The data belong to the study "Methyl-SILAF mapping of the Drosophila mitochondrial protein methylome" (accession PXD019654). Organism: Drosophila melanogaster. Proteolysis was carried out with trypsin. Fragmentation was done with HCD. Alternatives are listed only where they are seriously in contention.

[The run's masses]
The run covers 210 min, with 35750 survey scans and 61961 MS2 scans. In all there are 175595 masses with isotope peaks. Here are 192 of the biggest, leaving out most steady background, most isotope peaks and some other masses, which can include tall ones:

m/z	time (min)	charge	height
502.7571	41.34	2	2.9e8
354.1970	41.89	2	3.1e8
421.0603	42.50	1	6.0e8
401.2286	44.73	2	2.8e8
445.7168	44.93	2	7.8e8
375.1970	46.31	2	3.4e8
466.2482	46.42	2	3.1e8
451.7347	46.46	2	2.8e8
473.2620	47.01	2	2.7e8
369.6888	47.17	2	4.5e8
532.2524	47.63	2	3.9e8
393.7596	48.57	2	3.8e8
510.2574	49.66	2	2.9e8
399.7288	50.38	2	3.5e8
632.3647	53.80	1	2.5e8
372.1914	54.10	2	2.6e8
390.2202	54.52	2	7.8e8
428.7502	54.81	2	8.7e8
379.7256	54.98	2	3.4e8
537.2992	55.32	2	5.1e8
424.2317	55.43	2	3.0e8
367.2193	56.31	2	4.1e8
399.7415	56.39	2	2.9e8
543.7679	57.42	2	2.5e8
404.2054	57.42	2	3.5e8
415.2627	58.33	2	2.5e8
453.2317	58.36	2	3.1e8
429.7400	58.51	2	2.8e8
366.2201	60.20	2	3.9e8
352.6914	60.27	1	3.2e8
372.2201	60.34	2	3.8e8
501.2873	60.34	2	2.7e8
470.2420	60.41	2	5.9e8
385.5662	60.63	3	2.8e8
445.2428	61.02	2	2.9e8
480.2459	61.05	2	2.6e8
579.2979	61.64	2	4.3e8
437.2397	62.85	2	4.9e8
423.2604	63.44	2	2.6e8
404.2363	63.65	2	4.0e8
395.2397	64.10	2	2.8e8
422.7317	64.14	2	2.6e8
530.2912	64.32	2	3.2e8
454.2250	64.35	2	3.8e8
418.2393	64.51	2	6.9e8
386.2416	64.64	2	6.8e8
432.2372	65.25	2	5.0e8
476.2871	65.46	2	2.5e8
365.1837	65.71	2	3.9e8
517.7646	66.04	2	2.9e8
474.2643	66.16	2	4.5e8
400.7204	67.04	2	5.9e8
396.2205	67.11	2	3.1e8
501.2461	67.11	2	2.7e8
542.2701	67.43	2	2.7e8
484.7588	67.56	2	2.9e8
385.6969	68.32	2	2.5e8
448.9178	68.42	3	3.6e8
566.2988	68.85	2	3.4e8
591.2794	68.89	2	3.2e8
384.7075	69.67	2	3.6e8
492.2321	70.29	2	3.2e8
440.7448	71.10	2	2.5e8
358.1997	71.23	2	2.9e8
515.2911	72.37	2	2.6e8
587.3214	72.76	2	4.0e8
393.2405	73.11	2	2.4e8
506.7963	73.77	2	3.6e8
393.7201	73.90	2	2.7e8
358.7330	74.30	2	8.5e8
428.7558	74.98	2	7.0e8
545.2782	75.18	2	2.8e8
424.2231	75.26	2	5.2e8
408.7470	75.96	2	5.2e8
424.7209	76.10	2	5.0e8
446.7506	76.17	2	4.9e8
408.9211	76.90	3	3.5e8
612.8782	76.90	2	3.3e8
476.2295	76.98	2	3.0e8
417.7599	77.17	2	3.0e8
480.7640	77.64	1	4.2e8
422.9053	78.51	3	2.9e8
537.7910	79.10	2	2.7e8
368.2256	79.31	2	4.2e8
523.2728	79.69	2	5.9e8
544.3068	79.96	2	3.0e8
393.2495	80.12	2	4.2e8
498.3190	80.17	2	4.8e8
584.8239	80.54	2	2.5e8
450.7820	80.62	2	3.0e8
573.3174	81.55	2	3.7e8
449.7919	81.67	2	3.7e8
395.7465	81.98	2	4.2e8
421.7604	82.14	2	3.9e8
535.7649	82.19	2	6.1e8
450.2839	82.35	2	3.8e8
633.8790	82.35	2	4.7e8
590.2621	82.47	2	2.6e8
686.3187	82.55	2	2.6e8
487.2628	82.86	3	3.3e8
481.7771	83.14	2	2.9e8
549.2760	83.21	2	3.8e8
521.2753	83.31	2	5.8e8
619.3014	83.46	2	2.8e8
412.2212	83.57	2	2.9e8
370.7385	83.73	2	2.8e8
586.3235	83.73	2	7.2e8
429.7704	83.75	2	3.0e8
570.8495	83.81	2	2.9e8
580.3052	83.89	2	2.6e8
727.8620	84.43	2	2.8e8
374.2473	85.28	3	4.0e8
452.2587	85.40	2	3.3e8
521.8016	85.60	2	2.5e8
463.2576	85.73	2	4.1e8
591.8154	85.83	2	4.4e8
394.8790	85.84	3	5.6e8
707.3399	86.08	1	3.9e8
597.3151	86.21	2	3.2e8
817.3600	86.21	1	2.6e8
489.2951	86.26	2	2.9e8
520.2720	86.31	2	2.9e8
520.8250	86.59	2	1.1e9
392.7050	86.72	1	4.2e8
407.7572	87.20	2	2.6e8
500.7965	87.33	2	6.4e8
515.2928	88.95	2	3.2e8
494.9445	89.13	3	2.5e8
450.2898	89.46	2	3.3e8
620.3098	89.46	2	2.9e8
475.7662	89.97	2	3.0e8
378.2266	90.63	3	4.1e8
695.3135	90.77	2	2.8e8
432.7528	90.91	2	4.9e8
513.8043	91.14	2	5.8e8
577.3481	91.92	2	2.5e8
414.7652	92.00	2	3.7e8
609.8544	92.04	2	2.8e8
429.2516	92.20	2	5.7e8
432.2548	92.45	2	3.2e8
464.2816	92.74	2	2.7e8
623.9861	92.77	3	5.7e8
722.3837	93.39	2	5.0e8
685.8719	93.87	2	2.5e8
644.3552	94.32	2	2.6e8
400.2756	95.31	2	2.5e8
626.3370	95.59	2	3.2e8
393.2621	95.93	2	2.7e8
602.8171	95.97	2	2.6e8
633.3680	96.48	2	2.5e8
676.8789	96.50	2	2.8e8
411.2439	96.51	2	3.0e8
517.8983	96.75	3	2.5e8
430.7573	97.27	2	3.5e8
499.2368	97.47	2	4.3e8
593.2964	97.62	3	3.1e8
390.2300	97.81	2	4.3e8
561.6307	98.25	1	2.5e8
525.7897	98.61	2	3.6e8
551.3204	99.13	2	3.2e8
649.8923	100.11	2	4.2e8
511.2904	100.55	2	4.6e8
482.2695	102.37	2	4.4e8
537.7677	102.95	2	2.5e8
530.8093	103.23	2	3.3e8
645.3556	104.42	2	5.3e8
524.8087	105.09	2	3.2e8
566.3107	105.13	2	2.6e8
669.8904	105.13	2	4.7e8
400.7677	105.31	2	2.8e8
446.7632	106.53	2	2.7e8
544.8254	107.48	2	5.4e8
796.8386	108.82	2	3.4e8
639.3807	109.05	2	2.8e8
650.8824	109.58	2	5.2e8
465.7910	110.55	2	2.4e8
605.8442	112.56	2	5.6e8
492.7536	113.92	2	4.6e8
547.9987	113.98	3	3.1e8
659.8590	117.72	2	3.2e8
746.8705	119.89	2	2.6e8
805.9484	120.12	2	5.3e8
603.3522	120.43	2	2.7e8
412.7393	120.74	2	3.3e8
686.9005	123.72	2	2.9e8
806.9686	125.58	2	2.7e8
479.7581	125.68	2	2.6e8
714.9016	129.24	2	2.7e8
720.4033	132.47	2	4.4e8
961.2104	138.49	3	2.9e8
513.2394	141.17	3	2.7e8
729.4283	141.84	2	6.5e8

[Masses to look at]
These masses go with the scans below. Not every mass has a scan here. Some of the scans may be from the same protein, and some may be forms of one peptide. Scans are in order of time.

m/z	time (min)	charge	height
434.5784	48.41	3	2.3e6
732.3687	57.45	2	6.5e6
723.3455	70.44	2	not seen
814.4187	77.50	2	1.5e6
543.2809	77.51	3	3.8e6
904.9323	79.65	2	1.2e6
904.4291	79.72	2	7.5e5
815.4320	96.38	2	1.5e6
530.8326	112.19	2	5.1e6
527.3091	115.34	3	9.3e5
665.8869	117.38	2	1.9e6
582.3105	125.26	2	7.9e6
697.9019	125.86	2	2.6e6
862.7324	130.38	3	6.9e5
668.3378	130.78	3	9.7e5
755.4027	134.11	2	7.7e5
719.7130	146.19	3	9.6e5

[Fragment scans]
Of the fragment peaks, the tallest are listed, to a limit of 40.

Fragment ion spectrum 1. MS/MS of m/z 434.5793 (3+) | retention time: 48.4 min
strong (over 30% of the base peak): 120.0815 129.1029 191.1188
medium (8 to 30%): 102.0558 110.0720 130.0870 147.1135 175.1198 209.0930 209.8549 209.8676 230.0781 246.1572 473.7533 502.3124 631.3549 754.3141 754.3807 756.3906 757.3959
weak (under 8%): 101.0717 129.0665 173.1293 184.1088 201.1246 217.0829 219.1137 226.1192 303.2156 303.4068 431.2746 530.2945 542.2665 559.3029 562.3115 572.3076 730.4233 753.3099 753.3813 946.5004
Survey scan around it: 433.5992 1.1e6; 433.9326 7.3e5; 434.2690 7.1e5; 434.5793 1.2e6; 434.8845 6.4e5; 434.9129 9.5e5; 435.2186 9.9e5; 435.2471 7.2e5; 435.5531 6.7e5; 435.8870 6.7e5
Interpretation: NKLSEVEAQKR, probability 99%
Source protein: Bifunctional coenzyme A synthase (Q29QT3)
Annotated peaks:
y1: 175.1198
y2: 303.2156
y3: 431.2746
y4: 502.3124
y5: 631.3549
y6: 730.4233
y8: 946.5004
y8^2: 473.7533
y9^2: 530.2945
b5: 572.3076
b2-NH3: 226.1192
imm Q: 101.0717
imm E: 102.0558

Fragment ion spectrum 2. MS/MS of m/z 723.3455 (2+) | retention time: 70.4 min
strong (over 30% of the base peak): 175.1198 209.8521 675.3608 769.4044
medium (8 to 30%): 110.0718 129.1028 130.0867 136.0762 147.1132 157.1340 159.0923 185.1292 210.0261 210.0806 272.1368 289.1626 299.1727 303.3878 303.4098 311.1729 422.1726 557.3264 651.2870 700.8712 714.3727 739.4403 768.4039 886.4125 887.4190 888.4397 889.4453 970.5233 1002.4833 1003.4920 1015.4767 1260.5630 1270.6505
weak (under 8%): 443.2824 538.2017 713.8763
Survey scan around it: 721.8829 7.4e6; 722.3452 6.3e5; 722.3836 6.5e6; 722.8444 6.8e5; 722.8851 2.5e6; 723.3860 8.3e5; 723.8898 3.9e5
Interpretation: LANMGAHVIDC[Carbamidomethyl]DK as its M+2 isotope, probability 80%
Source protein: Bifunctional coenzyme A synthase (Q29QT3), if the peptide is right
Annotated peaks:
y1: 147.1132
y3: 422.1726
y7: 886.4125
b2: 185.1292
b3: 299.1727
y1-H2O: 129.1028
y1-NH3: 130.0867
a2: 157.1340
imm H: 110.0718
y7 M+1: 887.4190

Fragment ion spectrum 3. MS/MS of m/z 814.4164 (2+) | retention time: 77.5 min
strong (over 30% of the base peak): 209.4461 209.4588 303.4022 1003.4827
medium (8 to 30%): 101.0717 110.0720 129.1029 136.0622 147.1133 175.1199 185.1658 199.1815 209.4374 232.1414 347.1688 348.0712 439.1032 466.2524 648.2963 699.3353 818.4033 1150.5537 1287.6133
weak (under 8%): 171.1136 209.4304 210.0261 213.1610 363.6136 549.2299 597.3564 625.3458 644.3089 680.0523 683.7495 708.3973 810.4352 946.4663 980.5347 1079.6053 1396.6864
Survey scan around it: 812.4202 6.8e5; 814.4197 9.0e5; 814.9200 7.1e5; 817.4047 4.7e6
Interpretation: IVQHFGQGIVSDDGR, probability 99%
Source protein: Bifunctional coenzyme A synthase (Q29QT3)
Annotated peaks:
y1: 175.1199
y2: 232.1414
y3: 347.1688
y5: 549.2299
y6: 648.2963
y8: 818.4033
y9: 946.4663
y10: 1003.4827
y11: 1150.5537
y12: 1287.6133
y12^2: 644.3089
b2: 213.1610
b5: 625.3458
b7: 810.4352
b9: 980.5347
b10: 1079.6053
b13: 1396.6864
y13-H2O^2: 699.3353
a2: 185.1658
a5: 597.3564
imm Q: 101.0717
imm H: 110.0720

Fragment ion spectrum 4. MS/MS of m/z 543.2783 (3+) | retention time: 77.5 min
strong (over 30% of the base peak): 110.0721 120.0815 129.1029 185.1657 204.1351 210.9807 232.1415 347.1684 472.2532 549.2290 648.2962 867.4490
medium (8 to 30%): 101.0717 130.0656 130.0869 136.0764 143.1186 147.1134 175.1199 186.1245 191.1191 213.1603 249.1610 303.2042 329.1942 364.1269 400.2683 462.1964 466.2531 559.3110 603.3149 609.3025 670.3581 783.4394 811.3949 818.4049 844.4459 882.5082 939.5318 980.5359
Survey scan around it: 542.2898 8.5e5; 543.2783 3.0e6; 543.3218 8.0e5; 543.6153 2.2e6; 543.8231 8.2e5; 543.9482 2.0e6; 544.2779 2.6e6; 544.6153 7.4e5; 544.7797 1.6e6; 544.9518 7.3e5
The same neutral mass as scan 3, in a different charge state and at about the same time. Shared peaks include scan 3's b2, b9, y1, y2, y3, y5, y6 and y8.
Interpretation: IVQHFGQGIVSDDGR, probability 99%
Source protein: Bifunctional coenzyme A synthase (Q29QT3)
Annotated peaks:
y1: 175.1199
y2: 232.1415
y3: 347.1684
y4: 462.1964
y5: 549.2290
y6: 648.2962
y8: 818.4049
b2: 213.1603
b8: 867.4490
b9: 980.5359
a2: 185.1657
imm Q: 101.0717
imm H: 110.0721
imm F: 120.0815

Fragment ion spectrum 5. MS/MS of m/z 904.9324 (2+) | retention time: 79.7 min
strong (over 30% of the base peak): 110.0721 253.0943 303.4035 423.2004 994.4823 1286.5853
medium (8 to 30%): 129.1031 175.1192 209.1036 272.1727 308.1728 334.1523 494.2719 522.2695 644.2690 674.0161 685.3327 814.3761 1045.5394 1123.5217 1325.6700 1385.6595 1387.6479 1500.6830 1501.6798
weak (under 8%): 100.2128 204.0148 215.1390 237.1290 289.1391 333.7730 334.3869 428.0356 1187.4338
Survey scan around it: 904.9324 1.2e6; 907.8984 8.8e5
Interpretation: VAHDVYEPGQLC[Carbamidomethyl]YTR as its M+1 isotope, probability 90%
Source protein: Bifunctional coenzyme A synthase (Q29QT3)
Annotated peaks:
y1: 175.1192
y8: 994.4823
y9: 1123.5217
y10: 1286.5853
y11: 1385.6595
y12: 1500.6830
b3: 308.1728
b4: 423.2004
b5: 522.2695
b6: 685.3327
b7: 814.3761
a5: 494.2719
internal AH: 209.1036
internal HD: 253.0943
imm H: 110.0721
y12 M+1: 1501.6798

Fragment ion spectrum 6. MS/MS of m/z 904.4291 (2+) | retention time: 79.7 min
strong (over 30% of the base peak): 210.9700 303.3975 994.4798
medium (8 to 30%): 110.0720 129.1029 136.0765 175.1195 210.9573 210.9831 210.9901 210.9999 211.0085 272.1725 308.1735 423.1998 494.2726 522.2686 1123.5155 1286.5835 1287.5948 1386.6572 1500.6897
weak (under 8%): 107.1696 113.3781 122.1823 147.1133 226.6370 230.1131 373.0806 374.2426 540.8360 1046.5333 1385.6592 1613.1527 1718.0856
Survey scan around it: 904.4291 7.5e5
Interpretation: VAHDVYEPGQLC[Carbamidomethyl]YTR, probability 90%
Source protein: Bifunctional coenzyme A synthase (Q29QT3)
Annotated peaks:
y1: 175.1195
y8: 994.4798
y9: 1123.5155
y10: 1286.5835
y11: 1385.6592
y12: 1500.6897
b3: 308.1735
b4: 423.1998
b5: 522.2686
a5: 494.2726
imm H: 110.0720
imm Y: 136.0765
y10 M+1: 1287.5948
y11 M+1: 1386.6572

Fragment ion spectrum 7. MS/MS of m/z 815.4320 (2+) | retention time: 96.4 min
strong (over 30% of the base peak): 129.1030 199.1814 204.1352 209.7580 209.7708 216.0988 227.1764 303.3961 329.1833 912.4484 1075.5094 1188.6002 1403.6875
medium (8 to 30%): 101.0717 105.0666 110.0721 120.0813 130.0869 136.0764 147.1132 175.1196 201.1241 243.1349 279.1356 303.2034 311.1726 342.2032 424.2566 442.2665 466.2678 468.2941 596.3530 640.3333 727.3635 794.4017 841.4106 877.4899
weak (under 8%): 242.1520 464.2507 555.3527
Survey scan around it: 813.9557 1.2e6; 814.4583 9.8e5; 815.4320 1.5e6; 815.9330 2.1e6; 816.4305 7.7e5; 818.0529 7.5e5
Interpretation: LISQLYANSSSYVGK, probability 99%
Source protein: Bifunctional coenzyme A synthase (Q29QT3)
Annotated peaks:
y1: 147.1132
y2: 204.1352
y3: 303.2034
y4: 466.2678
y6: 640.3333
y7: 727.3635
y8: 841.4106
y9: 912.4484
y10: 1075.5094
y11: 1188.6002
y13: 1403.6875
b2: 227.1764
b4: 442.2665
b5: 555.3527
y1-H2O: 129.1030
y1-NH3: 130.0869
b4-H2O: 424.2566
a2: 199.1814
internal IS: 201.1241
internal SQ: 216.0988
internal QL: 242.1520
internal ISQ-H2O: 311.1726
internal ISQ: 329.1833
imm Q: 101.0717
imm Y: 136.0764

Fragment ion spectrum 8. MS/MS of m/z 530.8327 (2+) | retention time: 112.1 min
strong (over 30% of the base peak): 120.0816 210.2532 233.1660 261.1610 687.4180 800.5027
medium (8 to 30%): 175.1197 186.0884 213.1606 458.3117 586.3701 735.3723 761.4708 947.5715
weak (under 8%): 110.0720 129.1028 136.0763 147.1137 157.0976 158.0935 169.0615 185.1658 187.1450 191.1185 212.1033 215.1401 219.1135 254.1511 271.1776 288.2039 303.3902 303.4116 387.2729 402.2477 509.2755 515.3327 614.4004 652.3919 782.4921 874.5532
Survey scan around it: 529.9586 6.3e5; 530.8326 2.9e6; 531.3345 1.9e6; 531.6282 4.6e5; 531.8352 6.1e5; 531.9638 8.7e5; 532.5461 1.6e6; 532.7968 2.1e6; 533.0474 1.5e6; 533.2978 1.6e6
Interpretation: IFLTQAVLR, probability 99%
Source protein: Bifunctional coenzyme A synthase (Q29QT3)
Annotated peaks:
y1: 175.1197
y2: 288.2039
y3: 387.2729
y4: 458.3117
y5: 586.3701
y6: 687.4180
y7: 800.5027
y8: 947.5715
b2: 261.1610
y1-NH3: 158.0935
y2-NH3: 271.1776
y7-H2O: 782.4921
a2: 233.1660
internal VL-CO: 185.1658
internal LT-CO: 187.1450
internal VL: 213.1606
internal LT: 215.1401
imm F: 120.0816

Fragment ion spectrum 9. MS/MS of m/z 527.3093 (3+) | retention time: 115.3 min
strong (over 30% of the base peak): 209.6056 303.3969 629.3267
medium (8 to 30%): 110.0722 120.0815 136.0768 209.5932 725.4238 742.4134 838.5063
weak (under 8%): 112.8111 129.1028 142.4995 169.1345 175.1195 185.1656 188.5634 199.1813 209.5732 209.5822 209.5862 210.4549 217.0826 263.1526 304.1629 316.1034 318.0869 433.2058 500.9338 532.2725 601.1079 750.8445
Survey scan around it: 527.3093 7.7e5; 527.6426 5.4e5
Interpretation: GKTLPDLILPVEER, probability 99%
Source protein: Bifunctional coenzyme A synthase (Q29QT3)
Annotated peaks:
y1: 175.1195
y2: 304.1629
y3: 433.2058
y4: 532.2725
y5: 629.3267
y6: 742.4134
b7: 725.4238
b8: 838.5063

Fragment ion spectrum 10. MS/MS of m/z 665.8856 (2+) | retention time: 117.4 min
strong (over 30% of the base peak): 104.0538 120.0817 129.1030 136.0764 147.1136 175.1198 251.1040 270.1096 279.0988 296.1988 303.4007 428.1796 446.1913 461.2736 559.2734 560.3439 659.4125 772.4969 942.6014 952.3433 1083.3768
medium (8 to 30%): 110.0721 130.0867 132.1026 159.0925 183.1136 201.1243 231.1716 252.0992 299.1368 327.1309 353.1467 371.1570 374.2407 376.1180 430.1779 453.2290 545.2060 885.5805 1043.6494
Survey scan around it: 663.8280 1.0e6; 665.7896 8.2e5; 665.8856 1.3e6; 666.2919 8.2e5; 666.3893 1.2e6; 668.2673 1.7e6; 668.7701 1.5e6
Interpretation: [Acetyl]-ASSTGLLVVSNIK, probability 99%
Source protein: Bifunctional coenzyme A synthase (Q29QT3)
Annotated peaks:
y1: 147.1136
y3: 374.2407
y4: 461.2736
y5: 560.3439
y6: 659.4125
y7: 772.4969
y8: 885.5805
y9: 942.6014
y10: 1043.6494
b5: 446.1913
b6: 559.2734
y1-H2O: 129.1030
y1-NH3: 130.0867
b3-H2O: 270.1096
b4-H2O: 371.1570
b5-H2O: 428.1796

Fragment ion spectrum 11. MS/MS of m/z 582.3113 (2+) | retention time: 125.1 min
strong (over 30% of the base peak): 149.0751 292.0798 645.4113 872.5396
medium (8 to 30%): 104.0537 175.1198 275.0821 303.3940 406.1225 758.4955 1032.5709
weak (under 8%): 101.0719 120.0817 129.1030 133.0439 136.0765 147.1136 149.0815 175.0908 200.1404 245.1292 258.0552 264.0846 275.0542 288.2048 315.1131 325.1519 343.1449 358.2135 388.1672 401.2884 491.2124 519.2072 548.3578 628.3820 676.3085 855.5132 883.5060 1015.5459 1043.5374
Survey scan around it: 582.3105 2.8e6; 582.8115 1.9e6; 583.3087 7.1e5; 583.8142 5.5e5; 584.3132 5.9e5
Interpretation: MC[Carbamidomethyl]NLPFLIR, probability 99%
Source protein: LD33138p (Mtx2, Q9VW58)
Annotated peaks:
y1: 175.1198
y2: 288.2048
y3: 401.2884
y4: 548.3578
y5: 645.4113
y6: 758.4955
y7: 872.5396
y8: 1032.5709
b2: 292.0798
b3: 406.1225
b4: 519.2072
y5-NH3: 628.3820
y7-NH3: 855.5132
y8-NH3: 1015.5459
a2: 264.0846
a4: 491.2124
internal PF: 245.1292
internal C[Carbamidomethyl]N: 275.0821
internal LPF: 358.2135
internal C[Carbamidomethyl]NL: 388.1672
imm M: 104.0537
imm F: 120.0817
imm C(cam): 133.0439

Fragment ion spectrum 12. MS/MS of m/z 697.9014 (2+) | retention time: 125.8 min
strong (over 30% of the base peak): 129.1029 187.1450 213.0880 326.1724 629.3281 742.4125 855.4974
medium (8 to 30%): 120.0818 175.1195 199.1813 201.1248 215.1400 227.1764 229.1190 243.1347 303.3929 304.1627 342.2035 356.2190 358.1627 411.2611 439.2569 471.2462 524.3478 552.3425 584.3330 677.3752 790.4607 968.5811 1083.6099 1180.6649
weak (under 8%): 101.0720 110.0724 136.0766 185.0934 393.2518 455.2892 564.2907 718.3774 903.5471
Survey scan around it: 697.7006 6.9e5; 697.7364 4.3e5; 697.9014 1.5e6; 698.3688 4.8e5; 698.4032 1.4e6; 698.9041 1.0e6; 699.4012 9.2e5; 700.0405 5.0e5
Compared with scan 9, the neutral mass is about 185.12 Da lighter. Shared peaks include that scan's y1, y2, y5 and y6.
Interpretation: TLPDLILPVEER, probability 99%
Source protein: Bifunctional coenzyme A synthase (Q29QT3)
Annotated peaks:
y1: 175.1195
y2: 304.1627
y5: 629.3281
y6: 742.4125
y7: 855.4974
y8: 968.5811
y9: 1083.6099
y10: 1180.6649
b2: 215.1400
a2: 187.1450
internal PD-CO: 185.0934
internal LI-CO: 199.1813
internal DL-CO: 201.1248
internal PD: 213.0880
internal LI: 227.1764
internal DL: 229.1190
internal LPD: 326.1724
internal DLI: 342.2035
internal VEE: 358.1627
internal LPDL: 439.2569
internal DLIL: 455.2892
internal PDLIL: 552.3425

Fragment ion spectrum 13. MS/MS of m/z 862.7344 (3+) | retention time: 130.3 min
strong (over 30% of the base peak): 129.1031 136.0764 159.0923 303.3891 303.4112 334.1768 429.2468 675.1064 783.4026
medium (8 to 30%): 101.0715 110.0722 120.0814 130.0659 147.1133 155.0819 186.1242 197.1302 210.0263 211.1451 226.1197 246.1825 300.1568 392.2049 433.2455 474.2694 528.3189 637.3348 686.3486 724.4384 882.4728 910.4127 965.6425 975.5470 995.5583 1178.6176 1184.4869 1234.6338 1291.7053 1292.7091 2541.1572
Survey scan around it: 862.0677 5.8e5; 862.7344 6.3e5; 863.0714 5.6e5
Interpretation: AGWETNC[Carbamidomethyl]HEVWSMIVPPDEAVR as its M+3 isotope, probability 90%
Source protein: Bifunctional coenzyme A synthase (Q29QT3)
Annotated peaks:
y4: 474.2694
y6: 686.3486
y7: 783.4026
y7^2: 392.2049
y8: 882.4728
y9: 995.5583
b10: 1184.4869
a2: 101.0715
internal EAV: 300.1568
imm H: 110.0722
imm W: 159.0923

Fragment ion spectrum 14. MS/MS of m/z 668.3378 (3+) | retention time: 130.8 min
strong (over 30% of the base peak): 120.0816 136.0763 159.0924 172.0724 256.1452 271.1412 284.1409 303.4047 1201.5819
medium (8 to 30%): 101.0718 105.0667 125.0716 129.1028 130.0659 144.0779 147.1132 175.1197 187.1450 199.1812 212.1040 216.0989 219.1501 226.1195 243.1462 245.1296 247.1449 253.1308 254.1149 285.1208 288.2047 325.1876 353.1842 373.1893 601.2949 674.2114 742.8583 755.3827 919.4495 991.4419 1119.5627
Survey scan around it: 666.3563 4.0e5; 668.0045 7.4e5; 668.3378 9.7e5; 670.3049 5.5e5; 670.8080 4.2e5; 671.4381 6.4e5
Interpretation: NGVVFPWPLNHMQNYGK as its M+2 isotope, probability 90%
Source protein: LD33138p (Mtx2, Q9VW58)
Annotated peaks:
y1: 147.1132
y8: 991.4419
y10: 1201.5819
y10^2: 601.2949
y12^2: 742.8583
b2: 172.0724
b3: 271.1412
y1-H2O: 129.1028
b3-H2O: 253.1308
b3-NH3: 254.1149
b4-NH3: 353.1842
a2: 144.0779
a3: 243.1462
internal VF-CO: 219.1501
internal FP: 245.1296
internal VF: 247.1449
internal PW-CO: 256.1452
internal PW: 284.1409
internal PLN: 325.1876
imm Q: 101.0718
imm F: 120.0816
imm Y: 136.0763
imm W: 159.0924

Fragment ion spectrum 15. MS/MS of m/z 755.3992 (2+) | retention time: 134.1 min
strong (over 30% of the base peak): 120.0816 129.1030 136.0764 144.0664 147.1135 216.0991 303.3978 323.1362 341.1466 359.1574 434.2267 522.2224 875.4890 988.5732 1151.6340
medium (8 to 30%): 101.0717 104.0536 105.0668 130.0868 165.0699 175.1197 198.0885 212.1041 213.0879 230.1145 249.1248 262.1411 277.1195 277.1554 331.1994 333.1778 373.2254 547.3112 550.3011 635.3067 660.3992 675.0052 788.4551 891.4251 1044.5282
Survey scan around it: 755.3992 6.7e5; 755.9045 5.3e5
Interpretation: [Acetyl]-TSQYLSQLITADK, probability 99%
Source protein: LD33138p (Mtx2, Q9VW58)
Annotated peaks:
y1: 147.1135
y2: 262.1411
y3: 333.1778
y4: 434.2267
y5: 547.3112
y6: 660.3992
y7: 788.4551
y8: 875.4890
y9: 988.5732
y10: 1151.6340
b1: 144.0664
b3: 359.1574
b4: 522.2224
b5: 635.3067
y1-H2O: 129.1030
y1-NH3: 130.0868
b2-H2O: 213.0879
b3-H2O: 341.1466
internal SQ-H2O: 198.0885
internal SQ: 216.0991
internal YL: 277.1554
imm Q: 101.0717
imm Y: 136.0764

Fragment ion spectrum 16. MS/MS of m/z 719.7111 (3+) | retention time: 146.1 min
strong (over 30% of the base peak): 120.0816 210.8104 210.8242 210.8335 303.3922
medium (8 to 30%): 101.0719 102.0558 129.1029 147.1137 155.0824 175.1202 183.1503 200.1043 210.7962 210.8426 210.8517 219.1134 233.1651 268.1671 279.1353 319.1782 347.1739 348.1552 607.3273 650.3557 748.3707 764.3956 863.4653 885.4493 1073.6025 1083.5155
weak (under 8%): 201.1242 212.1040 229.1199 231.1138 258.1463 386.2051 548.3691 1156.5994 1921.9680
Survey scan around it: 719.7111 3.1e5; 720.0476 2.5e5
Interpretation: AGAFIFAEFEPIVNFVEQK as its M+1 isotope, probability 90%
Source protein: LD33138p (Mtx2, Q9VW58)
Annotated peaks:
y1: 147.1137
y5: 650.3557
y6: 764.3956
y7: 863.4653
y9: 1073.6025
b3: 200.1043
b4: 347.1739
b6: 607.3273
b10: 1083.5155
y1-H2O: 129.1029
y2-NH3: 258.1463
y3-H2O: 386.2051
a2: 101.0719
a4: 319.1782
internal FAE: 348.1552
imm E: 102.0558
imm F: 120.0816

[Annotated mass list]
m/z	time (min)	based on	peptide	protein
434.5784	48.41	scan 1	NKLSEVEAQKR	Bifunctional coenzyme A synthase (Q29QT3)
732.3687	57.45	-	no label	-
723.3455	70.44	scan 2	LANMGAHVIDC[Carbamidomethyl]DK as its M+2 isotope (uncertain)	Bifunctional coenzyme A synthase (Q29QT3), if the peptide is right
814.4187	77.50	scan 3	IVQHFGQGIVSDDGR	Bifunctional coenzyme A synthase (Q29QT3)
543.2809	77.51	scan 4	IVQHFGQGIVSDDGR	Bifunctional coenzyme A synthase (Q29QT3)
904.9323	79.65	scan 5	VAHDVYEPGQLC[Carbamidomethyl]YTR as its M+1 isotope	Bifunctional coenzyme A synthase (Q29QT3)
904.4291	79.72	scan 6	VAHDVYEPGQLC[Carbamidomethyl]YTR	Bifunctional coenzyme A synthase (Q29QT3)
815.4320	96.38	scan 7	LISQLYANSSSYVGK	Bifunctional coenzyme A synthase (Q29QT3)
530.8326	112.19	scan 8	IFLTQAVLR	Bifunctional coenzyme A synthase (Q29QT3)
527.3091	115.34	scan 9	GKTLPDLILPVEER	Bifunctional coenzyme A synthase (Q29QT3)
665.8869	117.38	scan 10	[Acetyl]-ASSTGLLVVSNIK	Bifunctional coenzyme A synthase (Q29QT3)
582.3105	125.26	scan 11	MC[Carbamidomethyl]NLPFLIR	Mtx2
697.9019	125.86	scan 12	TLPDLILPVEER	Bifunctional coenzyme A synthase (Q29QT3)
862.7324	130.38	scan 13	AGWETNC[Carbamidomethyl]HEVWSMIVPPDEAVR as its M+3 isotope	Bifunctional coenzyme A synthase (Q29QT3)
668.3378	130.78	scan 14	NGVVFPWPLNHMQNYGK as its M+2 isotope	Mtx2
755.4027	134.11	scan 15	[Acetyl]-TSQYLSQLITADK	Mtx2
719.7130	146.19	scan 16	AGAFIFAEFEPIVNFVEQK as its M+1 isotope	Mtx2

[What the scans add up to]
- Scans 1, 3, 4, 5, 6, 7, 8, 9, 10, 12 and 13: 9 peptides of Bifunctional coenzyme A synthase (Q29QT3). These scans cover residues 13-25, 66-80, 173-181, 198-211, 355-384, 443-464 and 470-480 of its 529 residues. Scan 2 may belong here too.
- Scans 11, 14, 15 and 16: 4 peptides of LD33138p (Mtx2, Q9VW58). These scans cover residues 2-14, 52-60, 82-100 and 150-166 of its 269 residues.